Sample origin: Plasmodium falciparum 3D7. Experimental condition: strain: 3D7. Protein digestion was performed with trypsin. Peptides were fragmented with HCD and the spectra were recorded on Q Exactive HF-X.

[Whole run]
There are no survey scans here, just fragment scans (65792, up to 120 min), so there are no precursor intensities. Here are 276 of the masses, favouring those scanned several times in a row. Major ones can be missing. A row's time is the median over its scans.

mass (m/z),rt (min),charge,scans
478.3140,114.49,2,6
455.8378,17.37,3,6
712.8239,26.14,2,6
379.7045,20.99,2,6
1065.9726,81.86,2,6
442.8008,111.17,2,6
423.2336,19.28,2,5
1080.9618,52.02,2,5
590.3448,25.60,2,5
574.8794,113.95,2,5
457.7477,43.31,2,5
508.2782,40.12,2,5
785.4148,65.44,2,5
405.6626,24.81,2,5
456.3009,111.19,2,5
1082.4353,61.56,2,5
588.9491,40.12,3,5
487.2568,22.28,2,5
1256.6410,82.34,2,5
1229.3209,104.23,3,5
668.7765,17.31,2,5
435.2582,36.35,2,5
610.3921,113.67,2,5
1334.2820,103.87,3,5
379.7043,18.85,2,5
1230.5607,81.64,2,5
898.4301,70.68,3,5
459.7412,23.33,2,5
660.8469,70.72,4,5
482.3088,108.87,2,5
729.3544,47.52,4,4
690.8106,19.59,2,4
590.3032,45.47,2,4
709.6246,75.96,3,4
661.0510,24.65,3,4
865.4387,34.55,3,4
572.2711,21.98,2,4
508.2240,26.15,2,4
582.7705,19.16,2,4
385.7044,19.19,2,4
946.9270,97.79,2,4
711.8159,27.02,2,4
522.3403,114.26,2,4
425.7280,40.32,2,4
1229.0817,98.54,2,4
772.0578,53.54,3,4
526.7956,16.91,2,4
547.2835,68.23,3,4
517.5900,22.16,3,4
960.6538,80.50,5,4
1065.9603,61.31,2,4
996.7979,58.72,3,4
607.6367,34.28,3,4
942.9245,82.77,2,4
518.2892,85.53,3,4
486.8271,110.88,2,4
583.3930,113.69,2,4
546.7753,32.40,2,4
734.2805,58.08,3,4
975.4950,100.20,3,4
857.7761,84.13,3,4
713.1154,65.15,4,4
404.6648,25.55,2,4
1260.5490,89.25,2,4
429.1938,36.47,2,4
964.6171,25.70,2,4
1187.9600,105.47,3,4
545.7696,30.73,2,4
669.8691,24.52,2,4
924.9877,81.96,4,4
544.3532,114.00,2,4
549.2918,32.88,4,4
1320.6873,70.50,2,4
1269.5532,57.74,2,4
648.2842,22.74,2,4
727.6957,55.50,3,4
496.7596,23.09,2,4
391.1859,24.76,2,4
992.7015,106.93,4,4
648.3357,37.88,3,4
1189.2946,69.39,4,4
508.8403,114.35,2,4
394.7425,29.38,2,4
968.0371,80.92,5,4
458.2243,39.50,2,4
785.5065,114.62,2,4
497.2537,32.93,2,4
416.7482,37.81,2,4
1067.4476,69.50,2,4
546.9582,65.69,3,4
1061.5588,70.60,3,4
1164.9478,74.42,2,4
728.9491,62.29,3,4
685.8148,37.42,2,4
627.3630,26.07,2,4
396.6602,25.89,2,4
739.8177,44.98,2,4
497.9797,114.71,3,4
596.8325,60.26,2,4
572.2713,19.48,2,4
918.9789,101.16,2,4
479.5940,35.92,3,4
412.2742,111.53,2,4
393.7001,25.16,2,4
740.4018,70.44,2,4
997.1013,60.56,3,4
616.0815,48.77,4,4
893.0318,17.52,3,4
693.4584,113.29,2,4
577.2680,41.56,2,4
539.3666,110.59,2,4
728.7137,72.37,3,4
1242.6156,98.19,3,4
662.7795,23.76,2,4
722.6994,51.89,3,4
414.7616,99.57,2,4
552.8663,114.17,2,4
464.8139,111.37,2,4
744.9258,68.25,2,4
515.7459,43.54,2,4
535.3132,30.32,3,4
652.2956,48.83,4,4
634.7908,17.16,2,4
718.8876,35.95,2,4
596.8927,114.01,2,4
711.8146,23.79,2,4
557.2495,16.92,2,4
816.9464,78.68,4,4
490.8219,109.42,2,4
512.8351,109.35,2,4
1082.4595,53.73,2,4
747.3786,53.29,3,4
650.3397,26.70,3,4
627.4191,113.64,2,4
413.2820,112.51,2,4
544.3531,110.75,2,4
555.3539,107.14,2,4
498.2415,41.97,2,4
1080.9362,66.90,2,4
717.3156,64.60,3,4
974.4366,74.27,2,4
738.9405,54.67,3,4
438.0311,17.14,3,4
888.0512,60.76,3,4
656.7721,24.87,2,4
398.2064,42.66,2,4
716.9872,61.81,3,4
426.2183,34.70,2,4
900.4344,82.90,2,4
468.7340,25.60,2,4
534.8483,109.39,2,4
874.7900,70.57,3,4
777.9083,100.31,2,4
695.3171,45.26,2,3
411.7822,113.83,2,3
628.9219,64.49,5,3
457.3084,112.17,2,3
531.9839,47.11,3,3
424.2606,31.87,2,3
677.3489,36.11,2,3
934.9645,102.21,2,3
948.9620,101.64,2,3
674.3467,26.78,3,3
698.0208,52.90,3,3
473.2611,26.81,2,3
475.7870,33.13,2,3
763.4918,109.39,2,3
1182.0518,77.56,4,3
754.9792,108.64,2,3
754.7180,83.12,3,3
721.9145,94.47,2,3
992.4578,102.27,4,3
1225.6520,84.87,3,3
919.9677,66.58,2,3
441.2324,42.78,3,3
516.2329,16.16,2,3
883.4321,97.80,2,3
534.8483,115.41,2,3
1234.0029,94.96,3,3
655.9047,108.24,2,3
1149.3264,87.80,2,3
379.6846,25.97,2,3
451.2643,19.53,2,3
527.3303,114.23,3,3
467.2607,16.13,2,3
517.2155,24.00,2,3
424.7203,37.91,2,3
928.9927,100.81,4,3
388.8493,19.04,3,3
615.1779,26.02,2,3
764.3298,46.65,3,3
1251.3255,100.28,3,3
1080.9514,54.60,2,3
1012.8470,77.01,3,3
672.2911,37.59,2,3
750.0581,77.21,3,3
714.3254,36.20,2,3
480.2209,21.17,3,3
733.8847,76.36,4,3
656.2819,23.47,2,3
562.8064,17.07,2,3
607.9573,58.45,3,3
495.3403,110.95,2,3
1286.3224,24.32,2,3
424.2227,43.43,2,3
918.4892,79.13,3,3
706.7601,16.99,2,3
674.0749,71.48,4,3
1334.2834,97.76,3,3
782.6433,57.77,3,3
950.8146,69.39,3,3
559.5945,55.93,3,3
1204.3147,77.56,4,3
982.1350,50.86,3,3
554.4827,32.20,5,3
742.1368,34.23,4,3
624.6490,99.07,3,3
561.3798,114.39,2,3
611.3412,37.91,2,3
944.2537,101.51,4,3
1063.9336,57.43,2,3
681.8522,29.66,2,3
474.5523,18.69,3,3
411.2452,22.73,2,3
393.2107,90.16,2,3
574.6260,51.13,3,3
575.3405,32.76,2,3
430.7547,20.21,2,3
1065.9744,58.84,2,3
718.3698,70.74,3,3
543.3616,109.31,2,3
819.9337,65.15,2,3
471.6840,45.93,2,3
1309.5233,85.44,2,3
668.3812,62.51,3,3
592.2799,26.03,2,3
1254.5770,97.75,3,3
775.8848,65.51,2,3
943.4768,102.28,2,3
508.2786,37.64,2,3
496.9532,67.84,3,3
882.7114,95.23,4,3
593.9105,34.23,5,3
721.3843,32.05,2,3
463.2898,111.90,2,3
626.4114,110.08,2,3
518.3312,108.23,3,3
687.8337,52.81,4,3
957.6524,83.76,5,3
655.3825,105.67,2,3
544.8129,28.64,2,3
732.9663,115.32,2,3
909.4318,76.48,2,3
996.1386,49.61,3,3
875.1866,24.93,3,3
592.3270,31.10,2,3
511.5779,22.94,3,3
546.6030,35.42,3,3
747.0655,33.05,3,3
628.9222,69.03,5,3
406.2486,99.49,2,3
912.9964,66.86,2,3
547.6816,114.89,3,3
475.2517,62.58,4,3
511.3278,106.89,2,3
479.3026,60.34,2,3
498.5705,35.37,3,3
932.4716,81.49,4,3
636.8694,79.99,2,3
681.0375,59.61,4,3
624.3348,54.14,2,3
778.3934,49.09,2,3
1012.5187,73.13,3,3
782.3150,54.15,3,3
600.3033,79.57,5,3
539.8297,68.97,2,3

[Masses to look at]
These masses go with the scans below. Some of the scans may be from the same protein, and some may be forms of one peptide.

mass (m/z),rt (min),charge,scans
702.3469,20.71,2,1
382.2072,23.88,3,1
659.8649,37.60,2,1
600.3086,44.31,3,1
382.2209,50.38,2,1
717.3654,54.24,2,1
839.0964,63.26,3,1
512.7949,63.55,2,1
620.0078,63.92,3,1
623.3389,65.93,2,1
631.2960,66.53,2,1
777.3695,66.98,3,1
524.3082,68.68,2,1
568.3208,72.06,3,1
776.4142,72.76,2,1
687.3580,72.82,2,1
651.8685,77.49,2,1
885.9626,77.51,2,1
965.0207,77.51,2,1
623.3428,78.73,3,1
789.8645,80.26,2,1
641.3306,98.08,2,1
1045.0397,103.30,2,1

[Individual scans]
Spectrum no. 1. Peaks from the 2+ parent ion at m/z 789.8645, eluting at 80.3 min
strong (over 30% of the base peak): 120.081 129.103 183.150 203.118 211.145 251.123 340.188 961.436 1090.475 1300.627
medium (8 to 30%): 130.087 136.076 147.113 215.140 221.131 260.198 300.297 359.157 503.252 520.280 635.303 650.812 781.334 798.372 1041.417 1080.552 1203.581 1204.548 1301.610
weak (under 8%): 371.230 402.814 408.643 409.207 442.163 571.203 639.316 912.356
Identified fragments:
147.113	y1 +K
260.198	y2 +I
520.280	y4 +ME
635.303	y5 +D
798.372	y6 +Y
961.436	y7 +Y
1090.475	y8 +E
1203.581	y9 +L
1300.627	y10 +P
650.812	y10++
129.103	y1-H2O
130.087	y1-NH3
371.230	y3-H2O
503.252	y4-NH3
781.334	y6-NH3
251.123	a2
183.150	internal PL-CO
211.145	internal PL
340.188	internal PLE
442.163	internal YYD
571.203	internal EYYD
120.081	F immonium
136.076	Y immonium
Sequence: FMPLEYYDMEIK [99%]

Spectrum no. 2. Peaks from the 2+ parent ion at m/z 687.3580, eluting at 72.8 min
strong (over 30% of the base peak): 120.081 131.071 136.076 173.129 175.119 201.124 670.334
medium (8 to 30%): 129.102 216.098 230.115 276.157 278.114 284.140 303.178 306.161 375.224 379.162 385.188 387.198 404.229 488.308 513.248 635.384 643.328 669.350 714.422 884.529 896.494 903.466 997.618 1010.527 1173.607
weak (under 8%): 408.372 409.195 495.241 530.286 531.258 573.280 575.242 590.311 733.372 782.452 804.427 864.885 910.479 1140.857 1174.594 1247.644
Identified fragments:
276.157	y2 +EK
375.224	y3 +V
488.308	y4 +I
635.384	y5 +F
782.452	y6 +F
896.494	y7 +N
1010.527	y8 +N
1173.607	y9 +Y
201.124	b2 +SL
129.102	y1-H2O
575.242	b5-NH3
173.129	a2
120.081	F immonium
136.076	Y immonium
Sequence: SLYNNFFIVEK [99%]

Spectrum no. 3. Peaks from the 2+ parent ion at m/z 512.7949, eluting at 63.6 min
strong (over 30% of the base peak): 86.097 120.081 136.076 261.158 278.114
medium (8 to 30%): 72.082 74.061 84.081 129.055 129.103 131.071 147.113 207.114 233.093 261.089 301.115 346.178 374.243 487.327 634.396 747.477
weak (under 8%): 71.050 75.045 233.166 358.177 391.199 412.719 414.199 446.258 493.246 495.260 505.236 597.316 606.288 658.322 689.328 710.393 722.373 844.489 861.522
Identified fragments:
147.113	y1 +K
261.158	y2 +N
374.243	y3 +I
487.327	y4 +I
634.396	y5 +F
747.477	y6 +L
861.522	y7 +N
278.114	b2 +YN
391.199	b3 +L
129.103	y1-H2O
844.489	y7-NH3
261.089	b2-NH3
84.081	K-NH3 immonium
86.097	L/I immonium
120.081	F immonium
136.076	Y immonium
Sequence: YNLFIINK [99%]

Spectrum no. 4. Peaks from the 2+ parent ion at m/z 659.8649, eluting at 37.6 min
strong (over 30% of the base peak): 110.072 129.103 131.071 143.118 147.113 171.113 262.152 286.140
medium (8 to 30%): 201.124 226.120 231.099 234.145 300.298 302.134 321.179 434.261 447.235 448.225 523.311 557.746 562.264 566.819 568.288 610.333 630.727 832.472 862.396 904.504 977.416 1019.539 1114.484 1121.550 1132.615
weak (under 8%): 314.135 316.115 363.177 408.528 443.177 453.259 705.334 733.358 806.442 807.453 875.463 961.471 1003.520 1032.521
Identified fragments:
147.113	y1 +K
234.145	y2 +S
321.179	y3 +S
434.261	y4 +L
904.504	y8
1019.539	y9 +D
1132.615	y10 +L
566.819	y10++
610.333	y11++ +S
129.103	y1-H2O
Sequence: VSLDNDKILSSK [99%]

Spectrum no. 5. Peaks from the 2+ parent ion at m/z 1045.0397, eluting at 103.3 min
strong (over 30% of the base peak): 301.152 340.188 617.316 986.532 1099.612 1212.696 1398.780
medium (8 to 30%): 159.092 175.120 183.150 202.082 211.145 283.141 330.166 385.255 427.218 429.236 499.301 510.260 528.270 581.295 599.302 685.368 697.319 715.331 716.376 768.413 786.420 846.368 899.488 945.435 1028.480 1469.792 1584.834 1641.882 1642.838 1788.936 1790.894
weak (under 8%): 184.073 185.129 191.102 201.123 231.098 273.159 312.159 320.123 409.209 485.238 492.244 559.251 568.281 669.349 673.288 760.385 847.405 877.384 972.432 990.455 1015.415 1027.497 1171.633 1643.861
Identified fragments:
175.120	y1 +R
385.255	y3 +PL
499.301	y4 +N
685.368	y6 +GE
786.420	y7 +T
899.488	y8 +L
986.532	y9 +S
1099.612	y10 +L
1212.696	y11 +L
1398.780	y12 +W
1469.792	y13 +A
1584.834	y14 +D
1641.882	y15 +G
1788.936	y16 +F
202.082	b2 +NS
301.152	b3 +V
877.384	b8
990.455	b9 +L
768.413	y7-H2O
184.073	b2-H2O
283.141	b3-H2O
673.288	b7-H2O
273.159	a3
183.150	internal PL-CO
201.123	internal LS
211.145	internal PL
320.123	internal FGD
159.092	W immonium
Sequence: NSVFGDAWLLSLTGENPLR [99%]

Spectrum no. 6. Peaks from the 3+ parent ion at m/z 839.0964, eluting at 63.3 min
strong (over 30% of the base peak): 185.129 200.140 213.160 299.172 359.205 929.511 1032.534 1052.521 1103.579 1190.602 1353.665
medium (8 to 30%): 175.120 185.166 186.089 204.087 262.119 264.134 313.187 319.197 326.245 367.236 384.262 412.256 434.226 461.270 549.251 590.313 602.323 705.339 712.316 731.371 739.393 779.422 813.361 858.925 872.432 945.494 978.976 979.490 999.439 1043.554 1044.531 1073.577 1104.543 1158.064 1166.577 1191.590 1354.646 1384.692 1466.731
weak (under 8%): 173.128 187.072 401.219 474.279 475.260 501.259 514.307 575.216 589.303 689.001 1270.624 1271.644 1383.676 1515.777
Identified fragments:
461.270	y4
590.313	y5 +E
929.511	y8 +PNK
1043.554	y9 +N
1384.692	y12 +NNL
1515.777	y13 +M
872.432	y15++ +NN
978.976	y17++ +NV
1052.521	y18++ +F
185.129	b2 +LA
299.172	b3 +N
412.256	b4 +I
384.262	a4
Sequence: LANIFNVNNMNNLNPNKENSLK [99%]

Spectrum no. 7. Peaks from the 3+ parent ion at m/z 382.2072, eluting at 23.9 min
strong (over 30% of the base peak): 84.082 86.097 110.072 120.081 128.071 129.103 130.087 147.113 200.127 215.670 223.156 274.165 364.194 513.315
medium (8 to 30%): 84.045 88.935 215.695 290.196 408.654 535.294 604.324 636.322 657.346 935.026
Identified fragments: no ion series assigned
Sequence: no peptide assigned

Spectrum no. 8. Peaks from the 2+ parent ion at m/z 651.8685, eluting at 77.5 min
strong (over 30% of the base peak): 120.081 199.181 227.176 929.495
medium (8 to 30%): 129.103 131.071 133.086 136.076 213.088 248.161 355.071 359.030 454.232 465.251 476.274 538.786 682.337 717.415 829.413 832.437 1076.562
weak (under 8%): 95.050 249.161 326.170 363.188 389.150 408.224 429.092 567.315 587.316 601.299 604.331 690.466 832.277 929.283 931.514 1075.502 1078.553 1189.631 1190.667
Identified fragments:
248.161	y2 +TK
363.188	y3 +D
476.274	y4 +I
604.331	y5 +Q
717.415	y6 +I
832.437	y7 +D
929.495	y8 +P
465.251	y8++
1076.562	y9 +F
538.786	y9++
227.176	b2 +IL
129.103	y1-H2O
199.181	a2
213.088	internal PD
326.170	internal PDI
454.232	internal PDIQ
567.315	internal PDIQI
682.337	internal PDIQID
120.081	F immonium
Sequence: ILFPDIQIDTK [99%]

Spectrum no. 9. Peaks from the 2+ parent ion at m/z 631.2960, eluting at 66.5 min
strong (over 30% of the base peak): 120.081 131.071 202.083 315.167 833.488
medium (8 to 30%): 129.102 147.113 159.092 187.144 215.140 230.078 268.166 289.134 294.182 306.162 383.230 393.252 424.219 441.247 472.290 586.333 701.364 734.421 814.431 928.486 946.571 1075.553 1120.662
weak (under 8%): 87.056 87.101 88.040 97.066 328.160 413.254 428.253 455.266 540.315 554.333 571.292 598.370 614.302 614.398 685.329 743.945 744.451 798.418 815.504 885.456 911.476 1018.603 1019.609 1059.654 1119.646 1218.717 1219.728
Identified fragments:
147.113	y1 +K
424.219	y3 +YN
571.292	y4 +F
685.329	y5 +N
798.418	y6 +L
885.456	y7 +S
230.078	b2 +DN
129.102	y1-H2O
88.040	a1
202.083	a2
87.056	N immonium
120.081	F immonium
Sequence: DNFSLNFYNK [99%]
Further peaks fit a co-eluting peptide: SNLIVNNIVFK/2 at m/z 630.87, with y2 294.182, b3 315.167, y3 393.252, b4 428.253, y6 734.421, y7 833.488, y8 946.571, y9 1059.654

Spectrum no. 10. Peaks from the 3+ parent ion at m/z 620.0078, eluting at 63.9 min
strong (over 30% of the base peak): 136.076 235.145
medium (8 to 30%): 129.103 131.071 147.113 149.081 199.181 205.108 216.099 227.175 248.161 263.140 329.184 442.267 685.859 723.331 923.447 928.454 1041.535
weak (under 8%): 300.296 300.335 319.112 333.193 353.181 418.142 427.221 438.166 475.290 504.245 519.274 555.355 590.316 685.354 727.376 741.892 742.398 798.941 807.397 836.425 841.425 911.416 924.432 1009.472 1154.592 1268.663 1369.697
Identified fragments:
147.113	y1 +K
248.161	y2 +T
475.290	y4 +NI
590.316	y5 +D
727.376	y6 +H
841.425	y7 +N
928.454	y8 +S
1041.535	y9 +L
1268.663	y11 +NI
685.354	y12++ +T
263.140	b2 +YV
129.103	y1-H2O
911.416	y8-NH3
235.145	a2
199.181	internal II-CO
216.099	internal TN
227.175	internal II
329.184	internal ITN
442.267	internal IITN
136.076	Y immonium
685.859	y12++ M+1
Sequence: YVIITNILSNHDNITK [99%]

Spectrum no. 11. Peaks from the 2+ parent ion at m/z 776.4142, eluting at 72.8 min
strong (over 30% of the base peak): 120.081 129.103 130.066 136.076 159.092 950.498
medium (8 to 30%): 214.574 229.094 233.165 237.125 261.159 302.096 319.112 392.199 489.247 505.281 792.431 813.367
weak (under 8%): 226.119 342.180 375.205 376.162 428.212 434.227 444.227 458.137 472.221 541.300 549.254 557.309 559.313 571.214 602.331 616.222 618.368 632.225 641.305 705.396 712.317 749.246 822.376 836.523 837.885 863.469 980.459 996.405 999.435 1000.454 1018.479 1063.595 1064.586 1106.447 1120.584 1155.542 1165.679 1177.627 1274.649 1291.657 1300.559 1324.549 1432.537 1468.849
Identified fragments:
392.199	y3 +MNK
505.281	y4 +L
618.368	y5 +L
705.396	y6 +S
792.431	y7 +S
863.469	y8 +A
950.498	y9 +S
1063.595	y10 +I
1177.627	y11 +N
261.159	b2 +LF
375.205	b3 +N
489.247	b4 +N
602.331	b5 +I
129.103	y1-H2O
472.221	b4-NH3
1274.649	b12-NH3
233.165	a2
342.180	internal NNI
376.162	internal FNN
120.081	F immonium
Sequence: LFNNISASSLLMNK [99%]

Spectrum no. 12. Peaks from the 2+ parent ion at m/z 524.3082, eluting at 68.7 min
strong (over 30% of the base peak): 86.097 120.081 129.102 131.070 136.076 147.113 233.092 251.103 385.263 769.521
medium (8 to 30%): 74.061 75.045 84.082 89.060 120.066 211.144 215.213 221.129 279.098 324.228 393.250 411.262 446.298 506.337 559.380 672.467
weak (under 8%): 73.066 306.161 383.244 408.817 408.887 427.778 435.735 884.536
Identified fragments:
147.113	y1 +K
446.298	y4 +SIV
559.380	y5 +L
672.467	y6 +L
769.521	y7 +P
385.263	y7++
279.098	b2 +YD
129.102	y1-H2O
251.103	a2
211.144	internal PL
324.228	internal PLL
411.262	internal PLLS
84.082	K-NH3 immonium
86.097	L/I immonium
136.076	Y immonium
Sequence: YDPLLSIVK [99%]

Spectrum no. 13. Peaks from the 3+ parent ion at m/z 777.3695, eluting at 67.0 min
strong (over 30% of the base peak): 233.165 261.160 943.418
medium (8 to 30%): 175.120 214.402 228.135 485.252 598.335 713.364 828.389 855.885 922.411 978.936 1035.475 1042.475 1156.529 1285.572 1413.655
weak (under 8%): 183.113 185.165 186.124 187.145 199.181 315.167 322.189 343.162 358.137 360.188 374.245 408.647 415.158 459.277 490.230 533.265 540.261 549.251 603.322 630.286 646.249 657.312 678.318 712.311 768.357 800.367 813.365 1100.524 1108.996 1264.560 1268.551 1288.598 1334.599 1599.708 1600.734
Identified fragments:
175.120	y1 +R
322.189	y2 +F
485.252	y3 +Y
598.335	y4 +I
713.364	y5 +D
828.389	y6 +D
943.418	y7 +D
1042.475	y8 +V
1156.529	y9 +N
1285.572	y10 +E
1413.655	y11 +K
800.367	y13++ +GE
978.936	y16++ +NDQ
1035.475	y17++ +L
1108.996	y18++ +F
261.160	b2 +LF
374.245	b3 +L
603.322	b5 +ND
1268.551	y10-NH3
855.885	y14-NH3++
1600.734	b14-NH3
233.165	a2
228.135	internal LN
315.167	internal GEK
343.162	internal LND
358.137	internal NDQ
415.158	internal NDQG
490.230	internal FLND
Sequence: LFLNDQGEKENVDDDIYFR [99%]

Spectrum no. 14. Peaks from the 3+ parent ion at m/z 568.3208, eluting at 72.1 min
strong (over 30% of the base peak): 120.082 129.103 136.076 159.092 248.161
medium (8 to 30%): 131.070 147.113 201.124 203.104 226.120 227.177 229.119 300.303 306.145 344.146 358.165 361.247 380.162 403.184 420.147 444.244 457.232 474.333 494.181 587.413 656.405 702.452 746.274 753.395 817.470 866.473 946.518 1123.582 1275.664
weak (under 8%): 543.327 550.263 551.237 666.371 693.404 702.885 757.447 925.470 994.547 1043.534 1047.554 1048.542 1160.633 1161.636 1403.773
Identified fragments:
147.113	y1 +K
248.161	y2 +T
361.247	y3 +I
474.333	y4 +L
587.413	y5 +L
702.452	y6 +D
817.470	y7 +D
946.518	y8 +E
1047.554	y9 +T
1160.633	y10 +L
1275.664	y11 +D
1403.773	y12 +K
656.405	b6
757.447	b7 +T
129.103	y1-H2O
550.263	b10-NH3++
344.146	internal DDL
444.244	internal SIKD
457.232	internal DDLL
1161.636	y10 M+1
Sequence: VSIKDLTEDDLLITK [99%]

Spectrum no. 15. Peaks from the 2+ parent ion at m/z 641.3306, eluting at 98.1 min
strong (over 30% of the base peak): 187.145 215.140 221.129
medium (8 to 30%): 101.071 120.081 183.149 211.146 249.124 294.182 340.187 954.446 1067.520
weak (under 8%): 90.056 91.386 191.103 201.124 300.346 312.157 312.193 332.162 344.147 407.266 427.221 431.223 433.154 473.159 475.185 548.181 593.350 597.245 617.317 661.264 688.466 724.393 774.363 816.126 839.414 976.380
Identified fragments:
294.182	y2 +FK
407.266	y3 +I
593.350	y4 +W
724.393	y5 +M
839.414	y6 +D
954.446	y7 +D
1067.520	y8 +L
215.140	b2 +TL
187.145	a2
344.147	internal LDD
433.154	internal DMW
475.185	internal LDDM
548.181	internal DDMW
120.081	F immonium
Sequence: TLLDDMWIFK [99%]

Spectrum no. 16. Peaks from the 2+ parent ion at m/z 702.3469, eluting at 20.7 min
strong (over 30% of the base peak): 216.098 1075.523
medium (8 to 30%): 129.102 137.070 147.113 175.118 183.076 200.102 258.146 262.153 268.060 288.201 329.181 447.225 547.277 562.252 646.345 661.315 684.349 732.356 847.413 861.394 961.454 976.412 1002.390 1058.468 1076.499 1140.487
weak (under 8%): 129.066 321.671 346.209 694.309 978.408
Identified fragments:
147.113	y1 +K
346.209	y3 +AQ
547.277	y5 +SN
646.345	y6 +V
847.413	y8 +SN
961.454	y9 +N
1075.523	y10 +N
216.098	b2 +TN
329.181	b3 +I
1058.468	b10
129.102	y1-H2O
258.146	y2-NH3
200.102	internal AQ
Sequence: TNINNSNVSNAQK [99%]

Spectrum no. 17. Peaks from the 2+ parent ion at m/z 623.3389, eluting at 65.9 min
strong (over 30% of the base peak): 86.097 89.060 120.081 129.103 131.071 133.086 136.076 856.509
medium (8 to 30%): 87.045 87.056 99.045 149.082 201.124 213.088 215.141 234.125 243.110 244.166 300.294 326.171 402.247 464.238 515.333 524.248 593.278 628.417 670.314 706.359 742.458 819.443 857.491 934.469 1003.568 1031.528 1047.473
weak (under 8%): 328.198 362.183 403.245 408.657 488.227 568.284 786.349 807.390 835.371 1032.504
Identified fragments:
402.247	y3 +NLR
515.333	y4 +L
628.417	y5 +L
742.458	y6 +N
856.509	y7 +N
1003.568	y8 +F
243.110	b3 +GAN
86.097	L/I immonium
87.056	N immonium
120.081	F immonium
Sequence: GANFNNLLNLR [99%]

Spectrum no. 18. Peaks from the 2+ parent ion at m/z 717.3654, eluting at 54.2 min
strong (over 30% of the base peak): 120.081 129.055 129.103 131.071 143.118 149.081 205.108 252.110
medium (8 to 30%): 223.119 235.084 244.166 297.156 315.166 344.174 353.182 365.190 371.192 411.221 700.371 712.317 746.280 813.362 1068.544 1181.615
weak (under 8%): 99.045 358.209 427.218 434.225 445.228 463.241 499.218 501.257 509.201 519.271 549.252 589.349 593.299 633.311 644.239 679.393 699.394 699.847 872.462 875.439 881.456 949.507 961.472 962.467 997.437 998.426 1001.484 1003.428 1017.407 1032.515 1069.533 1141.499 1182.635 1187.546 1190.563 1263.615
Identified fragments:
244.166	y2 +PK
358.209	y3 +N
1068.544	y9
1181.615	y10 +I
252.110	b2 +NH
365.190	b3 +I
129.103	y1-H2O
235.084	b2-NH3
120.081	F immonium
Sequence: NHISTDFLFNPK selected as M+1 [45%]

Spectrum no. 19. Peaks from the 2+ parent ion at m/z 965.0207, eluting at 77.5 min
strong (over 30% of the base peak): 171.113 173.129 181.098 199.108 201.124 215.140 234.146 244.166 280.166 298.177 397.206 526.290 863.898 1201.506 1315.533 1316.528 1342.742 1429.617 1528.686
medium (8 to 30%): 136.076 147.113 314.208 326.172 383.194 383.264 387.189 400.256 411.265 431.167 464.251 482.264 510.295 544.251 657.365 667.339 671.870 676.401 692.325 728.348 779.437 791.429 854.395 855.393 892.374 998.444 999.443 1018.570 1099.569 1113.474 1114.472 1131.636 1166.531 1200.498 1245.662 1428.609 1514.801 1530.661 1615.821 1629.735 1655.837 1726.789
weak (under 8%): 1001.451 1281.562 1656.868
Identified fragments:
147.113	y1 +K
244.166	y2 +P
400.256	y4 +GV
676.401	y6 +YI
791.429	y7 +D
1018.570	y9 +NI
1131.636	y10 +L
1245.662	y11 +N
1342.742	y12 +P
671.870	y12++
1514.801	y14 +GD
1615.821	y15 +T
201.124	b2 +TV
314.208	b3 +I
173.129	a2
387.189	internal ITGD
667.339	internal PNLNID
136.076	Y immonium
Sequence: TVITGDPNLNIDYIGVPK [99%]

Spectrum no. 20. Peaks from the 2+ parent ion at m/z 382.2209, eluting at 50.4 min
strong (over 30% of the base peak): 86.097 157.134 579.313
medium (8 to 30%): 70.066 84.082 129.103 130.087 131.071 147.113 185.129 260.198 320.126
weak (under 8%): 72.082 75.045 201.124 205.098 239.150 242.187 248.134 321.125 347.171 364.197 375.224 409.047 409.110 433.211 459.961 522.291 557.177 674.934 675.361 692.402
Identified fragments:
147.113	y1 +K
260.198	y2 +I
375.224	y3 +D
522.291	y4 +F
579.313	y5 +G
692.402	y6 +L
185.129	b2 +AL
129.103	y1-H2O
130.087	y1-NH3
242.187	y2-H2O
157.134	a2
205.098	internal GF
320.126	internal GFD
433.211	internal LGFD
84.082	K-NH3 immonium
86.097	L/I immonium
Sequence: ALGFDIK [99%]

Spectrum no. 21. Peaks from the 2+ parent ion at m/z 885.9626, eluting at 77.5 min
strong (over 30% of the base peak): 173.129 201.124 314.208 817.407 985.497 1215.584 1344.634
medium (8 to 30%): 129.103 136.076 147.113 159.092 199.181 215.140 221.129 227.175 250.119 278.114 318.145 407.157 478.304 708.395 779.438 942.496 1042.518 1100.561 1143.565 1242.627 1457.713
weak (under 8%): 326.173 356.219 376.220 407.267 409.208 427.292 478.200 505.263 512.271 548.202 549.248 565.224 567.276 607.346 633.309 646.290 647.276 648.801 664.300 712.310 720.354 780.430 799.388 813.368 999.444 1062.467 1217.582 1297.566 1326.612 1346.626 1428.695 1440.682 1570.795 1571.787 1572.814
Identified fragments:
147.113	y1 +K
407.267	y3 +FL
478.304	y4 +A
607.346	y5 +E
708.395	y6 +T
779.438	y7 +A
942.496	y8 +Y
1100.561	y10 +GT
1215.584	y11 +D
1344.634	y12 +E
1457.713	y13 +L
1570.795	y14 +I
201.124	b2 +TV
314.208	b3 +I
427.292	b4 +L
129.103	y1-H2O
1326.612	y12-H2O
1440.682	y13-NH3
720.354	y13-H2O++
173.129	a2
199.181	internal IL-CO
227.175	internal IL
356.219	internal ILE
136.076	Y immonium
1571.787	y14 M+1
Sequence: TVILEDGTYATEAFLK [99%]

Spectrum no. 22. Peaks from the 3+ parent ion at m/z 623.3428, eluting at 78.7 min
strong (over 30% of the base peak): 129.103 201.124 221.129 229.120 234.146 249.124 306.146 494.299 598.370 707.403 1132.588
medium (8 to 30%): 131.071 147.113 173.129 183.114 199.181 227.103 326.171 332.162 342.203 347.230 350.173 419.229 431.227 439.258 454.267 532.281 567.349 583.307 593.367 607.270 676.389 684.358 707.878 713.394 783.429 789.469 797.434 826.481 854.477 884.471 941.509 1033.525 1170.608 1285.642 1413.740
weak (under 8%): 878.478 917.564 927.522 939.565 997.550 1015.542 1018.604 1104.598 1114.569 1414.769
Identified fragments:
147.113	y1 +K
234.146	y2 +S
347.230	y3 +L
494.299	y4 +F
593.367	y5 +V
707.403	y6 +N
854.477	y7 +F
941.509	y8 +S
1170.608	y10 +TQ
1285.642	y11 +D
1413.740	y12 +K
229.120	b2 +ID
342.203	b3 +I
927.522	b8
129.103	y1-H2O
419.229	y7-NH3++
201.124	a2
Sequence: IDIIKDTQSFNVFLSK [99%]

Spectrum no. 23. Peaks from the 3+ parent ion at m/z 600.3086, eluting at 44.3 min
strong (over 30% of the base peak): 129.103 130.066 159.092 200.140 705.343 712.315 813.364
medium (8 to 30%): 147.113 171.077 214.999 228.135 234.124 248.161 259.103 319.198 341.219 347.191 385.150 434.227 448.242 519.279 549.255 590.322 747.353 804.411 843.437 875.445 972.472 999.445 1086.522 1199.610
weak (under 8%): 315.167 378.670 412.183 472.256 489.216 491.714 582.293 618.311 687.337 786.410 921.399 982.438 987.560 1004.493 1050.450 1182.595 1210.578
Identified fragments:
147.113	y1 +K
472.256	y4 +THS
786.410	y7 +SNL
843.437	y8 +G
972.472	y9 +E
1086.522	y10 +N
1199.610	y11 +I
259.103	b3 +GSN
129.103	y1-H2O
1182.595	y11-NH3
705.343	y13-NH3++
582.293	b6-NH3
315.167	internal SNI
341.219	internal INI
Sequence: GSNINIINEGSNLTHSK selected as M+1 [99%]

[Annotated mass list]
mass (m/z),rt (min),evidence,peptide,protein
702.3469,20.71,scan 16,TNINNSNVSNAQK,Uncharacterized protein (Q8IIK7)
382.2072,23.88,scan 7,no label,-
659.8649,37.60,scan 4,VSLDNDKILSSK,"Kelch domain-containing protein, putative (Q8IKF6)"
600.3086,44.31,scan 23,GSNINIINEGSNLTHSK selected as M+1,"Kelch domain-containing protein, putative (Q8IKF6)"
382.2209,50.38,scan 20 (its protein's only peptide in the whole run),ALGFDIK,Centrin-3 (A0A143ZXT2) (rests on one peptide)
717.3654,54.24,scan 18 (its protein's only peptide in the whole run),NHISTDFLFNPK selected as M+1 (only a guess),"Bifunctional polynucleotide phosphatase/kinase (Q8ID74), if the peptide is right (rests on one peptide)"
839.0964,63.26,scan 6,LANIFNVNNMNNLNPNKENSLK,FHA domain-containing protein (Q8ILR0)
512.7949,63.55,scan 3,YNLFIINK,FHA domain-containing protein (Q8ILR0)
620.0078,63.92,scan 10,YVIITNILSNHDNITK,PFE0570w
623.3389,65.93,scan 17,GANFNNLLNLR,"Kelch domain-containing protein, putative (Q8IKF6)"
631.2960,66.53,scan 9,DNFSLNFYNK,"NADPH:adrenodoxin oxidoreductase, mitochondrial (Q8IHW9)"
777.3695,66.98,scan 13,LFLNDQGEKENVDDDIYFR,"Coatomer subunit beta, putative (Q8ILG6)"
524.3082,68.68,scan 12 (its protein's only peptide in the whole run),YDPLLSIVK,Apicomplexan specific coiled coil protein (C0H4D5) (rests on one peptide)
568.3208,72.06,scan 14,VSIKDLTEDDLLITK,Coronin (Q8I4S2)
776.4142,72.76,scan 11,LFNNISASSLLMNK,"Kelch domain-containing protein, putative (Q8IKF6)"
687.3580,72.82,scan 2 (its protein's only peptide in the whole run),SLYNNFFIVEK,Protein phosphatase 1 regulatory subunit 21 N-terminal domain-containing protein (C0H492) (rests on one peptide)
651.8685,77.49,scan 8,ILFPDIQIDTK,PFE0570w
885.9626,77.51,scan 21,TVILEDGTYATEAFLK,"Coatomer subunit beta, putative (Q8ILG6)"
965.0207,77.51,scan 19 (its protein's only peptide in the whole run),TVITGDPNLNIDYIGVPK,DNA-directed RNA polymerase subunit (O77375) (rests on one peptide)
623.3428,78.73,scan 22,IDIIKDTQSFNVFLSK,Thioredoxin-like mero protein (Q8IIV8)
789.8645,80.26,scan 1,FMPLEYYDMEIK,"Coatomer subunit beta, putative (Q8ILG6)"
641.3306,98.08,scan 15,TLLDDMWIFK,"Kelch domain-containing protein, putative (Q8IKF6)"
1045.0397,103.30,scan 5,NSVFGDAWLLSLTGENPLR,"Kelch domain-containing protein, putative (Q8IKF6)"

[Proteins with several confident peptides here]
- Scans 1, 13 and 21: 3 peptides of Coatomer subunit beta, putative (PF3D7_1429800, Q8ILG6). These scans cover residues 738-753, 1018-1036 and 1265-1276 of its 1370 residues.
- Scans 3 and 6: 2 peptides of FHA domain-containing protein (PF3D7_1419000, Q8ILR0). These scans cover residues 420-427 and 476-497 of its 1166 residues.
- Scans 4, 5, 11, 15, 17 and 23: 6 peptides of Kelch domain-containing protein, putative (PF3D7_1468100, Q8IKF6). These scans cover residues 195-211, 360-373, 633-644, 677-687, 1022-1031 and 1230-1248 of its 2558 residues.
- Scans 8 and 10: 2 peptides of MATH and LRR domain-containing protein PFE0570w (PFE0570w, Q8I3Z1). These scans cover residues 6180-6190 and 7227-7242 of its 10061 residues.